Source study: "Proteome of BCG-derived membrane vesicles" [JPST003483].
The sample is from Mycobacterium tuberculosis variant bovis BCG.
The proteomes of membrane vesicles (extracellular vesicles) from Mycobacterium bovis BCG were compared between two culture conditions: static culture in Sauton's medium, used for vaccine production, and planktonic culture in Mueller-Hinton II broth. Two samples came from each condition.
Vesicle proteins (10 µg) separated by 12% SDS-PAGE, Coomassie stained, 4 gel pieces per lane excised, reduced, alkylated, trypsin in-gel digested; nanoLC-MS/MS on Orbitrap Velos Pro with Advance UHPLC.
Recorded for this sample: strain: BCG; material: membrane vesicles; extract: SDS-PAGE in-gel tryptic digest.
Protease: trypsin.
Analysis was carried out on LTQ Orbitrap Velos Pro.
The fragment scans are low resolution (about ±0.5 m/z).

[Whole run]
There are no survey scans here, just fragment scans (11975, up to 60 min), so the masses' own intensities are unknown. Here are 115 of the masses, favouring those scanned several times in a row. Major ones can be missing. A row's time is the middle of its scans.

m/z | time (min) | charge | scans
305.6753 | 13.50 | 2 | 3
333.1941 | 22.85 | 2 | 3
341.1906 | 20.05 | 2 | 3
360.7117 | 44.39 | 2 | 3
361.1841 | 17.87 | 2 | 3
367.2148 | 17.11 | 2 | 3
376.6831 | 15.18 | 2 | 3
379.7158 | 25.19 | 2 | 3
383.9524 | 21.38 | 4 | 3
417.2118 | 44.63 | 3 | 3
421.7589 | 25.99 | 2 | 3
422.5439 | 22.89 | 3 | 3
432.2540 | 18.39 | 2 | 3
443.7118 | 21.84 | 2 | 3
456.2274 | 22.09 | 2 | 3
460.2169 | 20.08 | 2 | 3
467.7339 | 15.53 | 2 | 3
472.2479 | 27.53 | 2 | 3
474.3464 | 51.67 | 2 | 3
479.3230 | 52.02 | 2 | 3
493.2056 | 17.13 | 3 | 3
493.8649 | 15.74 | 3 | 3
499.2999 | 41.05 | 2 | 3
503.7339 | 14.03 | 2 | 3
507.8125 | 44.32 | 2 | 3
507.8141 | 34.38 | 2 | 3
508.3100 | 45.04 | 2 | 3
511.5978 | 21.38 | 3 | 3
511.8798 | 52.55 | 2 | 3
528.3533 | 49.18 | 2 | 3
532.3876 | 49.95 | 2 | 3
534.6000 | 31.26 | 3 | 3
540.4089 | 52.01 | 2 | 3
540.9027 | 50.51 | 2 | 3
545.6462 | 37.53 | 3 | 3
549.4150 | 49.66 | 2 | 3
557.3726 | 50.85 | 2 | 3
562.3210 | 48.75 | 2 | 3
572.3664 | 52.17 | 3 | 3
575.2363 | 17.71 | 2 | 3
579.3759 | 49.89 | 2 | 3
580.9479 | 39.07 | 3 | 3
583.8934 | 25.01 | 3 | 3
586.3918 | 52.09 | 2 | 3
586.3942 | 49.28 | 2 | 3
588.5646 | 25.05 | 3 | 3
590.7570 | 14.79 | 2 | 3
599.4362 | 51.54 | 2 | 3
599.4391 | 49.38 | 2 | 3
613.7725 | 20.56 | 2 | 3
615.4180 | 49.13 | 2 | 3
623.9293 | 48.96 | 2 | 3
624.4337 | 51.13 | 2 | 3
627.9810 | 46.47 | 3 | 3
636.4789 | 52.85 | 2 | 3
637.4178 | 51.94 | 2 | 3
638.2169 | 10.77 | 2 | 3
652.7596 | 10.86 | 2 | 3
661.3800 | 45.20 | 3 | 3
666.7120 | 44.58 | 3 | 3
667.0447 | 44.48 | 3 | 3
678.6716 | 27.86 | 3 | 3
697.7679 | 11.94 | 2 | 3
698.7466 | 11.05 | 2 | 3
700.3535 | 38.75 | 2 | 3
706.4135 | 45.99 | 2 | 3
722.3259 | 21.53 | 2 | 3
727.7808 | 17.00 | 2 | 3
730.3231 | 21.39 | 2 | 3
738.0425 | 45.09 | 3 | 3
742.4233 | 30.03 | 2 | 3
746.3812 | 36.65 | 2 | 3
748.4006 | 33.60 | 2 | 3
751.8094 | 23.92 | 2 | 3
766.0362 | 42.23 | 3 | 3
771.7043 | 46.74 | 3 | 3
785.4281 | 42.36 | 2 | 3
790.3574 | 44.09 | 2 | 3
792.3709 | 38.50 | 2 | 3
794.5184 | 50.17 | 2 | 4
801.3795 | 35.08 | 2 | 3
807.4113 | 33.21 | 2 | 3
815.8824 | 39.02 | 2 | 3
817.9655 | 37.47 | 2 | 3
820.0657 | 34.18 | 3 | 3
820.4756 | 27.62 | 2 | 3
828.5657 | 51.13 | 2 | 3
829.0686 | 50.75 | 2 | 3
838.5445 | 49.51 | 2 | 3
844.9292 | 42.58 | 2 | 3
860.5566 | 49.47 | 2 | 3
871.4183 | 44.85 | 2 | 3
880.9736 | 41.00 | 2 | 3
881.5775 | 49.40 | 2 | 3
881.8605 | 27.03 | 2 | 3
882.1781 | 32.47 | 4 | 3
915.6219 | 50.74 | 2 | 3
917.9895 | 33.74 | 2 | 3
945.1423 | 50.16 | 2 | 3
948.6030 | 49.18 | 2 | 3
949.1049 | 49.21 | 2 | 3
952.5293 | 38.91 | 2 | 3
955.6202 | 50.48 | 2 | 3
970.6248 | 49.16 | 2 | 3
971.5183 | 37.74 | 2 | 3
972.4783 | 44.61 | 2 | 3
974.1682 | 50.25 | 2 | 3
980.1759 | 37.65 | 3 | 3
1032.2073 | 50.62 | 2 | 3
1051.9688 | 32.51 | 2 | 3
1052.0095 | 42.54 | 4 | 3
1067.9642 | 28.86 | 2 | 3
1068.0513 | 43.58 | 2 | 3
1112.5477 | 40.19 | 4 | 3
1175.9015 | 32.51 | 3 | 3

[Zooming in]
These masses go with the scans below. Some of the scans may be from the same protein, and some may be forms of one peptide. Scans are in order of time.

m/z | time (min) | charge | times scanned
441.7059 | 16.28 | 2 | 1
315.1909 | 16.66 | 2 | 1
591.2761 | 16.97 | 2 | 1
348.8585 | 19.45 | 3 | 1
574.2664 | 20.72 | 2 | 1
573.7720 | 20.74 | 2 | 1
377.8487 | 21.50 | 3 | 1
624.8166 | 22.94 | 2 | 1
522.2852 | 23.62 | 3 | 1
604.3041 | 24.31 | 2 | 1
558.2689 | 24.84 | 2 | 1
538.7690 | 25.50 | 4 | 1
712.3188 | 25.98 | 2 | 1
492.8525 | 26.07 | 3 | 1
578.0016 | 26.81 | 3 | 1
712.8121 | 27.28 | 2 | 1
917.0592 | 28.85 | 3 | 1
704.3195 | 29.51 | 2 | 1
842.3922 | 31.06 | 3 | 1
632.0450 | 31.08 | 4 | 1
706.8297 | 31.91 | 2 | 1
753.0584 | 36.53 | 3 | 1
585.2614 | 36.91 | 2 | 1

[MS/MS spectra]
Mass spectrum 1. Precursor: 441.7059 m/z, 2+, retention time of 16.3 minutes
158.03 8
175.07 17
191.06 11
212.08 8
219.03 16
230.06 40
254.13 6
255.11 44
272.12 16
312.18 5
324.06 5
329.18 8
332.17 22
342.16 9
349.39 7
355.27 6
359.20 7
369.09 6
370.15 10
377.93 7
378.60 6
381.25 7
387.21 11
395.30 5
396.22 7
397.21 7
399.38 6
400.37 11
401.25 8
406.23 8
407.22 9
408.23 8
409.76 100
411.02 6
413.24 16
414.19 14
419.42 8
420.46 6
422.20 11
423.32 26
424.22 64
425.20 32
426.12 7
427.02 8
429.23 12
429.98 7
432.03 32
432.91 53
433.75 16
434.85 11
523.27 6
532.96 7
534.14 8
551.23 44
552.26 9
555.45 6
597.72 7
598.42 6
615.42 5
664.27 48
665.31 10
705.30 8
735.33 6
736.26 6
Proposed peptide: M[+15.9949]ALEM[+15.9949]QK, 98%
Peaks accounted for: 422.20 = y3, 551.23 = y4, 664.27 = y5, 735.33 = y6, 219.03 = b2, 332.17 = b3, 191.06 = a2, 432.91 = precursor-18(2+), 552.26 = y4 iso1, 665.31 = y5 iso1

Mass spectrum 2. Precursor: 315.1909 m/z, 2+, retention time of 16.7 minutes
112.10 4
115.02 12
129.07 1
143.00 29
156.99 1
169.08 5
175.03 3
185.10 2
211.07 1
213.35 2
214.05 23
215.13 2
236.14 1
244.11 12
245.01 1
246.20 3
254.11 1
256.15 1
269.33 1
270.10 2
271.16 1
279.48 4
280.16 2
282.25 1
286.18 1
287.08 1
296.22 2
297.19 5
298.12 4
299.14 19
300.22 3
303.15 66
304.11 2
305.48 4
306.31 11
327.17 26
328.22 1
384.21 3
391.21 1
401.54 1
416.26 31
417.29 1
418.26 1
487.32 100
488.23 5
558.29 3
Proposed peptide: AAAIGAR, 95%
Peaks accounted for: 175.03 = y1, 246.20 = y2, 303.15 = y3, 416.26 = y4, 487.32 = y5, 244.11 = y5(2+), 558.29 = y6, 143.00 = b2, 214.05 = b3, 327.17 = b4, 384.21 = b5, 115.02 = a2, 299.14 = a4, 306.31 = precursor-18(2+), 417.29 = y4 iso1, 488.23 = y5 iso1

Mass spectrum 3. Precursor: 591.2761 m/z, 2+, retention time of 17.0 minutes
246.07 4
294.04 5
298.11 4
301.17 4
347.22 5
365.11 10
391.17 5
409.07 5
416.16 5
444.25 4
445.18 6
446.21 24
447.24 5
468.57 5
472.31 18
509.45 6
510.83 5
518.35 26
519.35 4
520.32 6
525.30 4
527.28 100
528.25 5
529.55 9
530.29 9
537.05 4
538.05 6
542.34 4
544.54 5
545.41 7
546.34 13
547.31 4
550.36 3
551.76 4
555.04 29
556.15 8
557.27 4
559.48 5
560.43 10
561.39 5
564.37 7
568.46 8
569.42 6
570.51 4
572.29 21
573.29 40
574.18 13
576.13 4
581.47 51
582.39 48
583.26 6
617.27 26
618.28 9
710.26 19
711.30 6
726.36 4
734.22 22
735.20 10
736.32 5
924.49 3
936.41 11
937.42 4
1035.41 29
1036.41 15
Proposed peptide: KEHADEPEVQ, 99%
Peaks accounted for: 246.07 = y2, 472.31 = y4, 924.49 = y8, 527.28 = y9(2+), 581.47 = b5, 710.26 = b6, 936.41 = b8, 1035.41 = b9, 564.37 = b5-17, 518.35 = b9(2+) or y9-18(2+), 711.30 = b6 iso1, 937.42 = b8 iso1, 1036.41 = b9 iso1

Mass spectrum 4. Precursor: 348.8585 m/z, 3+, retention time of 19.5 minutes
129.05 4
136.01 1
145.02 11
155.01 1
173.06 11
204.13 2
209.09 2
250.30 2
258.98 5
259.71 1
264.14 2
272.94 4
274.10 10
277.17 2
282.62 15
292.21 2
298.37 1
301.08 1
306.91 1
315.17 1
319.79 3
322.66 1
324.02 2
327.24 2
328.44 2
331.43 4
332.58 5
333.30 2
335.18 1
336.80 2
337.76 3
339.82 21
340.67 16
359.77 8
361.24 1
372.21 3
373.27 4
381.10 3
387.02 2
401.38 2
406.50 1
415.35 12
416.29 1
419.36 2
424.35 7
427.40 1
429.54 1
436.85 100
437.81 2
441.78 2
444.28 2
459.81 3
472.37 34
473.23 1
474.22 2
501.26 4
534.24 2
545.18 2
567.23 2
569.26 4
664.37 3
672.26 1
Proposed peptide: TAAHYGAVVR, 99%
Peaks accounted for: 274.10 = y2, 373.27 = y3, 501.26 = y5, 664.37 = y6, 332.58 = y6(2+), 401.38 = y7(2+), 436.85 = y8(2+), 472.37 = y9(2+), 173.06 = b2, 381.10 = b4, 145.02 = a2

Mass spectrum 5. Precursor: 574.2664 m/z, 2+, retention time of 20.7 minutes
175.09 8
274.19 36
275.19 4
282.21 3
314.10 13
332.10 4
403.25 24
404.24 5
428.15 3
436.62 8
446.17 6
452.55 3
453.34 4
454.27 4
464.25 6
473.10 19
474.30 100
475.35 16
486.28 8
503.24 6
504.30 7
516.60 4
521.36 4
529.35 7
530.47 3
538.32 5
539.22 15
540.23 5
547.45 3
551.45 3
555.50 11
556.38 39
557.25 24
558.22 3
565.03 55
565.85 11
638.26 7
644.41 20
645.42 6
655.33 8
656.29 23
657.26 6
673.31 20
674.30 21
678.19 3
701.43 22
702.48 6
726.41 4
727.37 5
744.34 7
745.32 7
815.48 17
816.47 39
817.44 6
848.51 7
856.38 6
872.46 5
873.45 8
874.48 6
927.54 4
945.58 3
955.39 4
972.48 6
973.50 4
Proposed peptide: DSEN[+0.9840]GAVAEVR, 85%
Peaks accounted for: 274.19 = y2, 403.25 = y3, 474.30 = y4, 644.41 = y6, 701.43 = y7, 816.47 = y8, 945.58 = y9, 332.10 = b3, 504.30 = b5, 674.30 = b7, 745.32 = b8, 556.38 = y5-17, 927.54 = y9-18, 314.10 = b3-18, 486.28 = b5-18, 656.29 = b7-18, 727.37 = b8-18, 856.38 = b9-18, 955.39 = b10-18, 565.03 = precursor-18(2+), 404.24 = y3 iso1, 475.35 = y4 iso1, 645.42 = y6 iso1, 702.48 = y7 iso1, 817.44 = y8 iso1

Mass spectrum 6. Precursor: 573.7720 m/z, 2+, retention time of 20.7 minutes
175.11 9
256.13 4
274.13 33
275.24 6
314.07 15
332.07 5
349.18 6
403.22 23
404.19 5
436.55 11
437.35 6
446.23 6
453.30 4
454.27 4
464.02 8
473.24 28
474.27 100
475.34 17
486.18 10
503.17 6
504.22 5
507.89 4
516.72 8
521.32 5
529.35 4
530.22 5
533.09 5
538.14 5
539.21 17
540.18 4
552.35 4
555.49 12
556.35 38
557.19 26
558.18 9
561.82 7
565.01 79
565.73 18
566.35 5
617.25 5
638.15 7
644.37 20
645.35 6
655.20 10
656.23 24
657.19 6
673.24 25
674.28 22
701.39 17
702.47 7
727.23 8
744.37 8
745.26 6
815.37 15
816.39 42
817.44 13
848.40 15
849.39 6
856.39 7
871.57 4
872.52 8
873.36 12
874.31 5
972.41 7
Against scan 5, this peptide measures about 0.99 Da lighter. Recurring here: scan 5's b3, y2, y3, y4, y6 and y7.
Proposed peptide: DSENGAVAEVR, 99%
Peaks accounted for: 175.11 = y1, 274.13 = y2, 403.22 = y3, 474.27 = y4, 644.37 = y6, 701.39 = y7, 815.37 = y8, 473.24 = y9(2+), 516.72 = y10(2+), 332.07 = b3, 446.23 = b4, 503.17 = b5, 673.24 = b7, 744.37 = b8, 873.36 = b9, 972.41 = b10, 256.13 = y2-18, 314.07 = b3-18, 486.18 = b5-17, 655.20 = b7-18, 656.23 = b7-17, 727.23 = b8-17, 856.39 = b9-17, 565.01 = precursor-18(2+), 404.19 = y3 iso1, 475.34 = y4 iso1, 657.19 = b7-17 iso1, 702.47 = y7 iso1, 874.31 = b9 iso1

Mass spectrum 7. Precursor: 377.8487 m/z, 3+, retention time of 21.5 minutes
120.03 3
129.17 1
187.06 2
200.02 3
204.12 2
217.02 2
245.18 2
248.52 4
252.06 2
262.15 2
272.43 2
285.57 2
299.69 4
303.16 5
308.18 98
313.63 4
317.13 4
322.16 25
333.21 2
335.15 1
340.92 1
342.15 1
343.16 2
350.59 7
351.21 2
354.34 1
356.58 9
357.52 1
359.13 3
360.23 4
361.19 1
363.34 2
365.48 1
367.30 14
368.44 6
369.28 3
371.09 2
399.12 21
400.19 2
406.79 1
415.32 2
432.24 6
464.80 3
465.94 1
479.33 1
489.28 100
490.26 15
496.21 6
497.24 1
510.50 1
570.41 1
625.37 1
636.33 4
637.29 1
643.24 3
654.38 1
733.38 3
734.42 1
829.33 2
Proposed peptide: HNM[+15.9949]PFGEVGK, 99%
Peaks accounted for: 204.12 = y2, 303.16 = y3, 432.24 = y4, 489.28 = y5, 245.18 = y5(2+), 636.33 = y6, 733.38 = y7, 367.30 = y7(2+), 399.12 = b3, 200.02 = b3(2+), 496.21 = b4, 643.24 = b5, 322.16 = b5(2+), 350.59 = b6(2+), 464.80 = b8(2+), 120.03 = imm F, 400.19 = b3 iso1, 490.26 = y5 iso1, 497.24 = b4 iso1, 637.29 = y6 iso1, 734.42 = y7 iso1

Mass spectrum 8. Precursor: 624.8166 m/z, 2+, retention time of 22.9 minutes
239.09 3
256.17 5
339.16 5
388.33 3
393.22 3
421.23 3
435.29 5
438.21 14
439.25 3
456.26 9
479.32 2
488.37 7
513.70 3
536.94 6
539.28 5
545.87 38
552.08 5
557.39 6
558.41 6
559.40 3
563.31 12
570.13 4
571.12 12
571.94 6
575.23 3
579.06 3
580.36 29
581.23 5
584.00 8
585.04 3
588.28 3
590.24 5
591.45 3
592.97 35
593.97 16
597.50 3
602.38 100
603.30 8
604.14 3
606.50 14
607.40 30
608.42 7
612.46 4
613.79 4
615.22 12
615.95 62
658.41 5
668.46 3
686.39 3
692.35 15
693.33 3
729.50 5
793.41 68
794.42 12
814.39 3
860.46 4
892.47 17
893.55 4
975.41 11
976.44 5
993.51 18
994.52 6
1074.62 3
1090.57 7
Proposed peptide: [+57.0215]-TPTVTEQM[+15.9949]LR, 80%
Peaks accounted for: 435.29 = y3, 563.31 = y4, 692.35 = y5, 793.41 = y6, 892.47 = y7, 993.51 = y8, 1090.57 = y9, 545.87 = y9(2+), 256.17 = b2, 456.26 = b4, 557.39 = b5, 686.39 = b6, 814.39 = b7, 1074.62 = b9, 975.41 = y8-18, 339.16 = b3-18, 438.21 = b4-18, 539.28 = b5-18, 615.95 = precursor-18(2+), 693.33 = y5 iso1, 794.42 = y6 iso1, 893.55 = y7 iso1, 994.52 = y8 iso1

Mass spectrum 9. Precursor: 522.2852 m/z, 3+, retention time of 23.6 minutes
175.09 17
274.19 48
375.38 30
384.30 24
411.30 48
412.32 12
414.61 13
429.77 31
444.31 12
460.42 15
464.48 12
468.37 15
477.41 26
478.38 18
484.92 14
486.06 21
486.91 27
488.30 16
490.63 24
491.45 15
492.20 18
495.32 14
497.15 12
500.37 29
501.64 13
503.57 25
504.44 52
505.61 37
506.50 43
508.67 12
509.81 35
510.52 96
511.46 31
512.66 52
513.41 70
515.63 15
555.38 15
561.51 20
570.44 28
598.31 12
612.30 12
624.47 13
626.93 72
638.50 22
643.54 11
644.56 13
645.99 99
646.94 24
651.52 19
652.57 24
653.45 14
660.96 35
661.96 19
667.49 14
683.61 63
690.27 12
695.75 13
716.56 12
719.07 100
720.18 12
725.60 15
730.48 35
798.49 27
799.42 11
Proposed peptide: KAILEGADEQVHVR, 99%
Peaks accounted for: 175.09 = y1, 274.19 = y2, 411.30 = y3, 510.52 = y4, 638.50 = y5, 384.30 = y6(2+), 477.41 = y8(2+), 570.44 = y10(2+), 626.93 = y11(2+), 683.61 = y12(2+), 719.07 = y13(2+), 555.38 = b5, 798.49 = b8, 464.48 = b9(2+) or b13(3+), 412.32 = y3 iso1, 511.46 = y4 iso1, 799.42 = b8 iso1

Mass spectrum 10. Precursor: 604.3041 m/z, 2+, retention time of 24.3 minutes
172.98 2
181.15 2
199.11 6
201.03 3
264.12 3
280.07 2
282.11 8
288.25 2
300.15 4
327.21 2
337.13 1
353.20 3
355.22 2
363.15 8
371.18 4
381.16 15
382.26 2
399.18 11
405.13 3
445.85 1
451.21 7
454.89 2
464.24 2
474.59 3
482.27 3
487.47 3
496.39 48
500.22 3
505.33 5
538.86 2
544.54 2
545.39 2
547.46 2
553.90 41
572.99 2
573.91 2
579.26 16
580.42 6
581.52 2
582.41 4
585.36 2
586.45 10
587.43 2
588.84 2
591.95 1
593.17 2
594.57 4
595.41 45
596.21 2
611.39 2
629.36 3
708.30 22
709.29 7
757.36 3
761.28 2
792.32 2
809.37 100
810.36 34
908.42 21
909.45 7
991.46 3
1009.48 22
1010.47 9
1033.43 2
Proposed peptide: TPTVTEQM[+31.9898]LR, 90%
Peaks accounted for: 451.21 = y3, 579.26 = y4, 708.30 = y5, 809.37 = y6, 405.13 = y6(2+), 908.42 = y7, 1009.48 = y8, 505.33 = y8(2+), 553.90 = y9(2+), 199.11 = b2, 300.15 = b3, 399.18 = b4, 500.22 = b5, 629.36 = b6, 757.36 = b7, 1033.43 = b9, 991.46 = y8-18, 496.39 = y8-18(2+), 282.11 = b3-18, 381.16 = b4-18, 482.27 = b5-18, 371.18 = a4, 595.41 = precursor-18(2+), 382.26 = b4-18 iso1, 580.42 = y4 iso1, 709.29 = y5 iso1, 810.36 = y6 iso1, 909.45 = y7 iso1, 1010.47 = y8 iso1

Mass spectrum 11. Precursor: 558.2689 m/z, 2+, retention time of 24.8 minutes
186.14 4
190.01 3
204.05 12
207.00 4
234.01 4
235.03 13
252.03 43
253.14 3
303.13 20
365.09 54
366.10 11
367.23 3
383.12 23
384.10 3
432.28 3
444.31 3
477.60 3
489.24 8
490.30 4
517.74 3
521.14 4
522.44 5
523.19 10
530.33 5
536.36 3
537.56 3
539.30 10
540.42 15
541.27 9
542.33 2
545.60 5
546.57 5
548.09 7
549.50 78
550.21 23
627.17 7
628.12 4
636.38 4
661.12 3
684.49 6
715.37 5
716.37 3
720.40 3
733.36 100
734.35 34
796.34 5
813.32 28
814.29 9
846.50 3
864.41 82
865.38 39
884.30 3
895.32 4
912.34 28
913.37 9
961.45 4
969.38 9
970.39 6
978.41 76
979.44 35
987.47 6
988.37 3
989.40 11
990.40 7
Relative to scan 7, the neutral mass is about 16.00 Da lighter. Recurring here: that scan's y2, y3, y4, y5, y6 and y7. Shifted by that mass: that scan's b3 to 383.12, b5 to 627.17.
Proposed peptide: HNMPFGEVGK, 99%
Peaks accounted for: 204.05 = y2, 303.13 = y3, 432.28 = y4, 489.24 = y5, 636.38 = y6, 733.36 = y7, 864.41 = y8, 978.41 = y9, 252.03 = b2, 383.12 = b3, 627.17 = b5, 813.32 = b7, 912.34 = b8, 969.38 = b9, 186.14 = y2-18, 715.37 = y7-18, 961.45 = y9-17, 234.01 = b2-18, 235.03 = b2-17, 365.09 = b3-18, 796.34 = b7-17, 895.32 = b8-17, 549.50 = precursor-18(2+), 550.21 = precursor-17(2+), 384.10 = b3 iso1, 628.12 = b5 iso1, 734.35 = y7 iso1, 814.29 = b7 iso1, 865.38 = y8 iso1, 913.37 = b8 iso1, 970.39 = b9 iso1, 979.44 = y9 iso1

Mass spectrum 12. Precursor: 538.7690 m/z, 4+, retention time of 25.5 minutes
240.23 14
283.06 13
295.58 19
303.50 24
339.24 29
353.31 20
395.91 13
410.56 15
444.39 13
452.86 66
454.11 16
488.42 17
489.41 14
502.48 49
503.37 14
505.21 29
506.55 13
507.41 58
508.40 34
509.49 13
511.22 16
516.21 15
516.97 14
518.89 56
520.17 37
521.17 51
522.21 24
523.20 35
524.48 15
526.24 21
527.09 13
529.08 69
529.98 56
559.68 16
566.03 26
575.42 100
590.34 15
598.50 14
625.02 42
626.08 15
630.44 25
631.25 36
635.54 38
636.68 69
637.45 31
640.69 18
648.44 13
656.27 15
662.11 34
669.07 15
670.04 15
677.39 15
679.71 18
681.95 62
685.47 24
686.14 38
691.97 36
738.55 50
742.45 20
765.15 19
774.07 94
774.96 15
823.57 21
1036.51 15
Proposed peptide: PANSHVALNVITDDDGTERK, 99%
Peaks accounted for: 590.34 = y5, 1036.51 = y9, 518.89 = y9(2+), 575.42 = y10(2+), 625.02 = y11(2+), 681.95 = y12(2+), 738.55 = y13(2+), 774.07 = y14(2+), 823.57 = y15(2+), 662.11 = y18(3+), 283.06 = b3, 507.41 = b5, 677.39 = b7, 339.24 = b7(2+), 395.91 = b8(2+), 452.86 = b9(2+), 502.48 = b10(2+), 353.31 = y6(2+) or b4-17

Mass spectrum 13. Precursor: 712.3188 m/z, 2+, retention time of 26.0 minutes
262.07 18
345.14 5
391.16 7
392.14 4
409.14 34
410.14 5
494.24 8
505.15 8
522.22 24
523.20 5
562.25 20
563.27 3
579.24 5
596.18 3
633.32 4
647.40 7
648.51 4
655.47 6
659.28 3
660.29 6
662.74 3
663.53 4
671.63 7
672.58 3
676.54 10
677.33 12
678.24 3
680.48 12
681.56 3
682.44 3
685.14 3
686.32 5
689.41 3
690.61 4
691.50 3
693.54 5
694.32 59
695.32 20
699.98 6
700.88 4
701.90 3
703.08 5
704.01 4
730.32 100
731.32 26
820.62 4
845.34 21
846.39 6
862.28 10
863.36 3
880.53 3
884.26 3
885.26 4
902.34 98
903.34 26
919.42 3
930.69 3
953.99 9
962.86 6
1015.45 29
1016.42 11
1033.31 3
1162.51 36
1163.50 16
Proposed peptide: NM[+15.9949]FLGDPAGNTDR, 99%
Peaks accounted for: 633.32 = y6, 730.32 = y7, 845.34 = y8, 902.34 = y9, 1015.45 = y10, 1162.51 = y11, 262.07 = b2, 409.14 = b3, 522.22 = b4, 579.24 = b5, 694.32 = b6, 862.28 = b8, 919.42 = b9, 1033.31 = b10, 884.26 = y9-18, 885.26 = y9-17, 494.24 = a4, 505.15 = b4-17 or y4, 562.25 = y5 or b5-17, 410.14 = b3 iso1, 523.20 = b4 iso1, 695.32 = b6 iso1, 731.32 = y7 iso1, 846.39 = y8 iso1, 863.36 = b8 iso1, 903.34 = y9 iso1, 1163.50 = y11 iso1

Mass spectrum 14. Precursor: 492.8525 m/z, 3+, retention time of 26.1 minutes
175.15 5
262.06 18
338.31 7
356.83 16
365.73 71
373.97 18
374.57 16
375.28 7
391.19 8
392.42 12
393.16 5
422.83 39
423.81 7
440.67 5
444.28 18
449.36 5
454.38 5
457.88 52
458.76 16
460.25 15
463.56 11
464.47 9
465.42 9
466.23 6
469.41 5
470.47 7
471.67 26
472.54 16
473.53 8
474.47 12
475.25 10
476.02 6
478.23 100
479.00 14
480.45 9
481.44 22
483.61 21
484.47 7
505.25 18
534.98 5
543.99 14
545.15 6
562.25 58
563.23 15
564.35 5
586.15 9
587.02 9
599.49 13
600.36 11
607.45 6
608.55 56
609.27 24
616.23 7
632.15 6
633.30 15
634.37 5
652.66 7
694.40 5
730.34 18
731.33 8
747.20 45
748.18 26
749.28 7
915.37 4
Relative to scan 13, the neutral mass is about 52.91 Da heavier. Shared peaks include that scan's b2, y6 and y7. Moved by the same mass: that scan's b6 to 747.20, b8 to 915.37.
Proposed peptide: NM[+15.9949]FLGDPAGNTDR with an iron(III) ion in place of three protons (+52.911 Da) (unlocalised), 90%
Peaks accounted for: 175.15 = y1, 391.19 = y3, 505.25 = y4, 562.25 = y5, 633.30 = y6, 730.34 = y7, 365.73 = y7(2+), 478.23 = y9(2+), 608.55 = y11(2+), 262.06 = b2, 747.20 = b6, 374.57 = b6(2+), 422.83 = b7(2+), 915.37 = b8, 457.88 = b8(2+), 543.99 = b10(2+), 616.23 = y6-17, 356.83 = y7-18(2+), 440.67 = y8-18(2+), 563.23 = y5 iso1, 634.37 = y6 iso1, 731.33 = y7 iso1, 748.18 = b6 iso1

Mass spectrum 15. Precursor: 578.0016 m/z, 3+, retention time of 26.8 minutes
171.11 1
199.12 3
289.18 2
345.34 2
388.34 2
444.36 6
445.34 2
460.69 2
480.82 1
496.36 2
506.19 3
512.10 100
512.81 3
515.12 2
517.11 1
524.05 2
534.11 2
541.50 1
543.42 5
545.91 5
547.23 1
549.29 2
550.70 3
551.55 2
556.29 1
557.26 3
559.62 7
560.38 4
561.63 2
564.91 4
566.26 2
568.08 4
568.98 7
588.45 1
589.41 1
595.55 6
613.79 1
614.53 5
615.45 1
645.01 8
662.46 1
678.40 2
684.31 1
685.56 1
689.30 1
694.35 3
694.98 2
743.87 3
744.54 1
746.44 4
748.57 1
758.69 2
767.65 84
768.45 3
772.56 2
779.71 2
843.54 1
Proposed peptide: VVPSAQHGIASAAVVVAR, 99%
Peaks accounted for: 345.34 = y3, 444.36 = y4, 543.42 = y5, 614.53 = y6, 767.65 = y16(2+), 512.10 = y16(3+), 199.12 = b2, 595.55 = b13(2+), 645.01 = b14(2+), 694.35 = b15(2+), 445.34 = y4 iso1, 615.45 = y6 iso1

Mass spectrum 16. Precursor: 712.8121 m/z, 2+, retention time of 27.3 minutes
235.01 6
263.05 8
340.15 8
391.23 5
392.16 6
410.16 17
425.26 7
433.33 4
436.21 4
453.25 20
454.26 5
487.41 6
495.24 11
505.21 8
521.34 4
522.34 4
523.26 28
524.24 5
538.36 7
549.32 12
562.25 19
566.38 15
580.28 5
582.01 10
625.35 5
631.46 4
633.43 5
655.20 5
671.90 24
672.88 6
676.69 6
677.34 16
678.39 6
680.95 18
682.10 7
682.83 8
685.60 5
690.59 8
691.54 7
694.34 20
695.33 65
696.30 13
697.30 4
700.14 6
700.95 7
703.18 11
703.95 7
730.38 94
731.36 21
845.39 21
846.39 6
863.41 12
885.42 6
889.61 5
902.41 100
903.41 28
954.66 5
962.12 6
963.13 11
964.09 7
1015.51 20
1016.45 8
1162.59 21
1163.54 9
Compared with scan 13, the neutral mass is about 0.99 Da heavier. Shared peaks include scan 13's y6, y7, y8, y9, y10 and y11.
Proposed peptide: N[+0.9840]M[+15.9949]FLGDPAGNTDR, 99%
Peaks accounted for: 391.23 = y3, 633.43 = y6, 730.38 = y7, 845.39 = y8, 902.41 = y9, 1015.51 = y10, 1162.59 = y11, 582.01 = y11(2+), 263.05 = b2, 410.16 = b3, 523.26 = b4, 580.28 = b5, 695.33 = b6, 863.41 = b8, 885.42 = y9-17, 392.16 = b3-18, 677.34 = b6-18, 235.01 = a2, 495.24 = a4, 505.21 = b4-18 or y4, 562.25 = y5 or b5-18, 524.24 = b4 iso1, 696.30 = b6 iso1, 731.36 = y7 iso1, 1163.54 = y11 iso1

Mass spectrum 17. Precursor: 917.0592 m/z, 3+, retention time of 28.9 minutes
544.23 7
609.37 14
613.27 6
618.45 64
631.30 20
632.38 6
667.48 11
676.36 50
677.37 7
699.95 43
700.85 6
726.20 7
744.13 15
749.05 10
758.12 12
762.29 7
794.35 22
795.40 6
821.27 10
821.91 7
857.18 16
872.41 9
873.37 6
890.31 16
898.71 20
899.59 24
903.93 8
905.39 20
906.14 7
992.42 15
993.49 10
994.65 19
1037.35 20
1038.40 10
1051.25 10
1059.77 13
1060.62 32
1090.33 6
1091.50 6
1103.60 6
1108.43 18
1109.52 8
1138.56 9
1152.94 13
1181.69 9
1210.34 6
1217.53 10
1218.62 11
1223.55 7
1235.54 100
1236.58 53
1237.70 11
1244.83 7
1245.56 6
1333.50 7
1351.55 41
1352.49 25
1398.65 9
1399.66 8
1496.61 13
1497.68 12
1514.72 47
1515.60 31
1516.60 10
Proposed peptide: GDGTGGPGYQFANEYPTDQYSANDPK, 99%
Peaks accounted for: 544.23 = y5, 631.30 = y6, 794.35 = y7, 1138.56 = y10, 1235.54 = y11, 618.45 = y11(2+), 1398.65 = y12, 699.95 = y12(2+), 821.27 = y14(2+), 994.65 = y17(2+), 1152.94 = y20(2+), 1181.69 = y21(2+), 1210.34 = y22(2+), 762.29 = b9, 890.31 = b10, 1108.43 = b12, 1351.55 = b14, 676.36 = b14(2+), 1514.72 = b15, 758.12 = b15(2+), 1059.77 = b20(2+), 1103.60 = b21(2+), 613.27 = y6-18, 1217.53 = y11-18, 872.41 = b10-18, 1091.50 = b12-17, 1333.50 = b14-18, 667.48 = b14-18(2+), 1496.61 = b15-18, 857.18 = y15(2+) or b17(2+), 905.39 = y8-17 or b18-18(2+), 1037.35 = y9 or b11, 632.38 = y6 iso1, 795.40 = y7 iso1, 1109.52 = b12 iso1, 1236.58 = y11 iso1, 1352.49 = b14 iso1, 1399.66 = y12 iso1, 1497.68 = b15-18 iso1, 1515.60 = b15 iso1

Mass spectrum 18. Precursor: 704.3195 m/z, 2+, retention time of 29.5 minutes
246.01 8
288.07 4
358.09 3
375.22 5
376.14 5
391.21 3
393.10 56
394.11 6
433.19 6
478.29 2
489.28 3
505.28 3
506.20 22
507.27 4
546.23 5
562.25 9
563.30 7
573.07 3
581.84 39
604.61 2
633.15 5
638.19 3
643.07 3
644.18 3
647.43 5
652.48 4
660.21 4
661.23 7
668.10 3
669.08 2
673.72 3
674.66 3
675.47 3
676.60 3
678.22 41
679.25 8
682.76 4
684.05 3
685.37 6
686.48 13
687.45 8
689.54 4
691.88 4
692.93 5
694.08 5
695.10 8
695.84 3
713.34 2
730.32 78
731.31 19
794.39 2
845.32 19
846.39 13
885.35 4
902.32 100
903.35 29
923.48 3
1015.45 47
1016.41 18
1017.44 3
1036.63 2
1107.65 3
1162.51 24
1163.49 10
Relative to scan 13, this peptide measures about 16.00 Da lighter. Recurring here: that scan's y7, y8, y9, y10 and y11. Shifted by that mass: scan 13's b2 to 246.01, b3 to 393.10, b4 to 506.20, b6 to 678.22, b10 to 1017.44.
Proposed peptide: NMFLGDPAGNTDR, 99%
Peaks accounted for: 391.21 = y3, 505.28 = y4, 562.25 = y5, 730.32 = y7, 845.32 = y8, 902.32 = y9, 1015.45 = y10, 1162.51 = y11, 581.84 = y11(2+), 246.01 = b2, 393.10 = b3, 506.20 = b4, 678.22 = b6, 1017.44 = b10, 713.34 = y7-17, 375.22 = b3-18, 376.14 = b3-17, 489.28 = b4-17, 546.23 = b5-17, 660.21 = b6-18, 661.23 = b6-17, 478.29 = a4, 394.11 = b3 iso1, 507.27 = b4 iso1, 679.25 = b6 iso1, 731.31 = y7 iso1, 1016.41 = y10 iso1, 1163.49 = y11 iso1

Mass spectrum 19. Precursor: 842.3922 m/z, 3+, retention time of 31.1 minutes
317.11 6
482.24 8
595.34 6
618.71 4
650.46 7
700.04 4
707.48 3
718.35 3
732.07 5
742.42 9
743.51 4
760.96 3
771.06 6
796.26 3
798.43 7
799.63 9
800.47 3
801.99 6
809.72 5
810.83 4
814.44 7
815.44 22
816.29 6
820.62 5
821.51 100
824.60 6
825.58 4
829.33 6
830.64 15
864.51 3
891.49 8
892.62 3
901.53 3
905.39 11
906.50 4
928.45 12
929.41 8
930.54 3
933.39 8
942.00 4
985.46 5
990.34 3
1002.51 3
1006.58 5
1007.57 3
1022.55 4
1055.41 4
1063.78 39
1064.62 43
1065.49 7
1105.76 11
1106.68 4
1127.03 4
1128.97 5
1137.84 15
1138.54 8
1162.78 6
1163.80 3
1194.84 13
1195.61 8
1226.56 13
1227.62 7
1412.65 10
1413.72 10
Proposed peptide: HNM[+15.9949]PFGEVGKGEYGTYFIGYSR, 99%
Peaks accounted for: 482.24 = y4, 595.34 = y5, 742.42 = y6, 905.39 = y7, 1226.56 = y10, 1412.65 = y12, 771.06 = y13(2+), 799.63 = y14(2+), 942.00 = y17(2+), 1063.78 = y19(2+), 1137.84 = y20(2+), 1194.84 = y21(2+), 829.33 = b7, 928.45 = b8, 985.46 = b9, 650.46 = b12(2+), 732.07 = b13(2+), 1022.55 = b18(2+), 743.51 = y6 iso1, 906.50 = y7 iso1, 929.41 = b8 iso1, 1227.62 = y10 iso1, 1413.72 = y12 iso1

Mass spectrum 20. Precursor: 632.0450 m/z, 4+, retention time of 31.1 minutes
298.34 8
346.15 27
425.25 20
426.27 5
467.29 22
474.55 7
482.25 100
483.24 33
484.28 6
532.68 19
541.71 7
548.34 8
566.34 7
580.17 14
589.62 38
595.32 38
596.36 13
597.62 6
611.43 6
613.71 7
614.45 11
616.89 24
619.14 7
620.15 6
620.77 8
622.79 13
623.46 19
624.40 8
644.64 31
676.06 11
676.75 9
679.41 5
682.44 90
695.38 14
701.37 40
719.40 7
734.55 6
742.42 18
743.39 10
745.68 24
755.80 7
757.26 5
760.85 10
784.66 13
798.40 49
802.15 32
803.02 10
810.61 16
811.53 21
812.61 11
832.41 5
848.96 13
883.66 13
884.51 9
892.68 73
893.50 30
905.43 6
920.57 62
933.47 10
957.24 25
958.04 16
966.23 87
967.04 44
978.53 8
The same neutral mass as scan 19, at another charge and at about the same time. The peaks in common include that scan's y4, y5, y6 and y7.
Proposed peptide: HNM[+15.9949]PFGEVGKGEYGTYFIGYSR, 90%
Peaks accounted for: 425.25 = y3, 482.25 = y4, 595.32 = y5, 298.34 = y5(2+), 742.42 = y6, 905.43 = y7, 848.96 = y15(2+), 892.68 = b16(2+), 966.23 = b17(2+), 644.64 = b17(3+), 701.37 = b19(3+), 784.66 = b21(3+), 682.44 = b18(3+) or b6-18, 426.27 = y3 iso1, 483.24 = y4 iso1, 596.36 = y5 iso1, 743.39 = y6 iso1

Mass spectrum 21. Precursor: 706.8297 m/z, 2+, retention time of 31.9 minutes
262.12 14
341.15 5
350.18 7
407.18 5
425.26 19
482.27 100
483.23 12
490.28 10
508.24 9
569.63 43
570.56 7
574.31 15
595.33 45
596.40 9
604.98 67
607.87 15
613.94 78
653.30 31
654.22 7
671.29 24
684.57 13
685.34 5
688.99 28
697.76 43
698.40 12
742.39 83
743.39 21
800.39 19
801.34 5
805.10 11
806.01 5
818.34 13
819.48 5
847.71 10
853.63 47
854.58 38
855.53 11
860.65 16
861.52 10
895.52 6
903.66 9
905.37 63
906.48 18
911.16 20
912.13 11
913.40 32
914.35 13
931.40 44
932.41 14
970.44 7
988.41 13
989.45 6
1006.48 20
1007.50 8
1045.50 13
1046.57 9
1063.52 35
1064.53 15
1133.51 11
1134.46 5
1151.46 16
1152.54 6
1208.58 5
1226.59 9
Against scan 20, the neutral mass is about 1112.51 Da lighter. The peaks in common include that scan's y3, y4, y5, y6 and y7.
Proposed peptide: GEYGTYFIGYSR, 99%
Peaks accounted for: 262.12 = y2, 425.26 = y3, 482.27 = y4, 595.33 = y5, 742.39 = y6, 905.37 = y7, 1006.48 = y8, 1063.52 = y9, 1226.59 = y10, 613.94 = y10(2+), 350.18 = b3, 508.24 = b5, 671.29 = b6, 818.34 = b7, 931.40 = b8, 988.41 = b9, 1151.46 = b10, 1045.50 = y9-18, 1208.58 = y10-18, 490.28 = b5-18, 653.30 = b6-18, 800.39 = b7-18, 913.40 = b8-18, 970.44 = b9-18, 1133.51 = b10-18, 697.76 = precursor-18(2+), 483.23 = y4 iso1, 596.40 = y5 iso1, 654.22 = b6-18 iso1, 743.39 = y6 iso1, 819.48 = b7 iso1, 906.48 = y7 iso1, 914.35 = b8-18 iso1, 932.41 = b8 iso1, 1007.50 = y8 iso1, 1046.57 = y9-18 iso1, 1064.53 = y9 iso1, 1134.46 = b10-18 iso1, 1152.54 = b10 iso1

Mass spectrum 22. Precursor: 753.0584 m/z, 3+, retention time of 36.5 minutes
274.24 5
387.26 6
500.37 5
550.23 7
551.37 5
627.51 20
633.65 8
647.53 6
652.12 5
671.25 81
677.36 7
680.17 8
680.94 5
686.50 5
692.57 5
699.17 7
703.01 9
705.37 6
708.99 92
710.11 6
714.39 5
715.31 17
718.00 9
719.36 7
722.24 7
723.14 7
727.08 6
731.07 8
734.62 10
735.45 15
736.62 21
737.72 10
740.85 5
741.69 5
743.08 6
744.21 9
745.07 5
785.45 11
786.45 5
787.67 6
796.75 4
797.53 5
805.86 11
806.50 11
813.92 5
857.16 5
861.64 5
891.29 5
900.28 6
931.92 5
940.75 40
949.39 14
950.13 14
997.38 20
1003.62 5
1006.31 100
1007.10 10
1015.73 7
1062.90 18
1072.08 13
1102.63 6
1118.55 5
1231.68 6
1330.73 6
Proposed peptide: AGVAGGGEDGKPATEVTITSVLLD, 90%
Peaks accounted for: 647.53 = y6, 861.64 = y8, 744.21 = y14(2+), 1015.73 = y21(2+), 714.39 = b9, 805.86 = b18(2+), 949.39 = b21(2+), 1006.31 = b22(2+), 1062.90 = b23(2+), 940.75 = b21-18(2+), 997.38 = b22-18(2+) or b22-17(2+)

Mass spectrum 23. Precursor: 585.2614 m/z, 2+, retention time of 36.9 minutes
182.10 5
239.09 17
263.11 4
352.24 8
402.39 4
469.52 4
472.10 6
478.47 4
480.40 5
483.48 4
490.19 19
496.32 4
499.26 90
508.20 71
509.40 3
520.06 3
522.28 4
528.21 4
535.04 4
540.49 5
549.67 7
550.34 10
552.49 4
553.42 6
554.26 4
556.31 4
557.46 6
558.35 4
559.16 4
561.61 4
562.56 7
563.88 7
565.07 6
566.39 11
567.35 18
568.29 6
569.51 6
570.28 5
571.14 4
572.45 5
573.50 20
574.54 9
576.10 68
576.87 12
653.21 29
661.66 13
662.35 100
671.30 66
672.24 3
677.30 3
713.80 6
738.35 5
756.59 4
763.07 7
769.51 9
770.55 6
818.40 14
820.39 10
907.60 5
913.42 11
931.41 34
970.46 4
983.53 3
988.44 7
Against scan 21, this peptide measures about 243.14 Da lighter. Recurring here: scan 21's b5, b6, b7, b8 and b9. Shifted by that mass: scan 21's y3 to 182.10 (y1 here), y4 to 239.09 (y2 here), y5 to 352.24 (y3 here), y6 to 499.26 (y4 here), y7 to 662.35 (y5 here).
Proposed peptide: GEYGTYFIGY, 99%
Peaks accounted for: 182.10 = y1, 239.09 = y2, 352.24 = y3, 499.26 = y4, 662.35 = y5, 820.39 = y7, 983.53 = y8, 508.20 = b5, 671.30 = b6, 818.40 = b7, 931.41 = b8, 988.44 = b9, 490.19 = b5-18, 653.21 = b6-18, 913.42 = b8-18, 970.46 = b9-18, 576.10 = precursor-18(2+), 509.40 = b5 iso1, 672.24 = b6 iso1

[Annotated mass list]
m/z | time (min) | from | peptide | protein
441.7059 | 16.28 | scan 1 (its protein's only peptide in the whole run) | M[+15.9949]ALEM[+15.9949]QK | yidC (rests on one peptide)
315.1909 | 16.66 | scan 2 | AAAIGAR | Rv1410c
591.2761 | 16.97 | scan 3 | KEHADEPEVQ | Rv1410c
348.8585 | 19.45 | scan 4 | TAAHYGAVVR | glpD2
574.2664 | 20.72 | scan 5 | DSEN[+0.9840]GAVAEVR | glpD2
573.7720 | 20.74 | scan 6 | DSENGAVAEVR | glpD2
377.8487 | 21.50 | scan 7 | HNM[+15.9949]PFGEVGK | dyp
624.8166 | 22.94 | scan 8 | [+57.0215]-TPTVTEQM[+15.9949]LR (uncertain) | dyp, if the peptide is right
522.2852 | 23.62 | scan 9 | KAILEGADEQVHVR | uvrA
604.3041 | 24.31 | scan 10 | TPTVTEQM[+31.9898]LR | dyp
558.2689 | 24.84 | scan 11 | HNMPFGEVGK | dyp
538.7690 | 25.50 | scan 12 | PANSHVALNVITDDDGTERK | dyp
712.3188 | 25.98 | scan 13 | NM[+15.9949]FLGDPAGNTDR | dyp
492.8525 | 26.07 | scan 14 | NM[+15.9949]FLGDPAGNTDR with an iron(III) ion in place of three protons (+52.911 Da); the site is not settled | dyp
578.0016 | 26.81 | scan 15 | VVPSAQHGIASAAVVVAR | Rv1410c
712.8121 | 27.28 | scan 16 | N[+0.9840]M[+15.9949]FLGDPAGNTDR | dyp
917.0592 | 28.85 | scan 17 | GDGTGGPGYQFANEYPTDQYSANDPK | ppiB
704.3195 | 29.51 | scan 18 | NMFLGDPAGNTDR | dyp
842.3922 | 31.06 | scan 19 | HNM[+15.9949]PFGEVGKGEYGTYFIGYSR | dyp
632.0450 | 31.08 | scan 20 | HNM[+15.9949]PFGEVGKGEYGTYFIGYSR | dyp
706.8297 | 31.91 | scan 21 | GEYGTYFIGYSR | dyp
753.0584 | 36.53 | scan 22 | AGVAGGGEDGKPATEVTITSVLLD | ppiB
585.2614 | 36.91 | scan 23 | GEYGTYFIGY | dyp

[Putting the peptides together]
- Scans 2, 3 and 15: 3 peptides of Triacylglyceride transporter Rv1410c (Rv1410c, P9WJY3). These scans cover residues 400-417, 457-463 and 497-506 of its 518 residues.
- Scans 4, 5 and 6: 2 peptides of Glycerol-3-phosphate dehydrogenase 2 (glpD2, P9WN79). These scans cover residues 196-205 and 227-237 of its 585 residues.
- Scans 7, 10, 11, 12, 13, 14, 16, 18, 19, 20, 21 and 23: 7 peptides of Dye-decolorizing peroxidase (dyp, I6Y4U9). These scans cover residues 218-237 and 241-285 of its 335 residues. Scan 8 may belong here too.
- Scans 17 and 22: 2 peptides of Probable peptidyl-prolyl cis-trans isomerase B (ppiB, P9WHW1). These scans cover residues 201-226 and 285-308 of its 308 residues.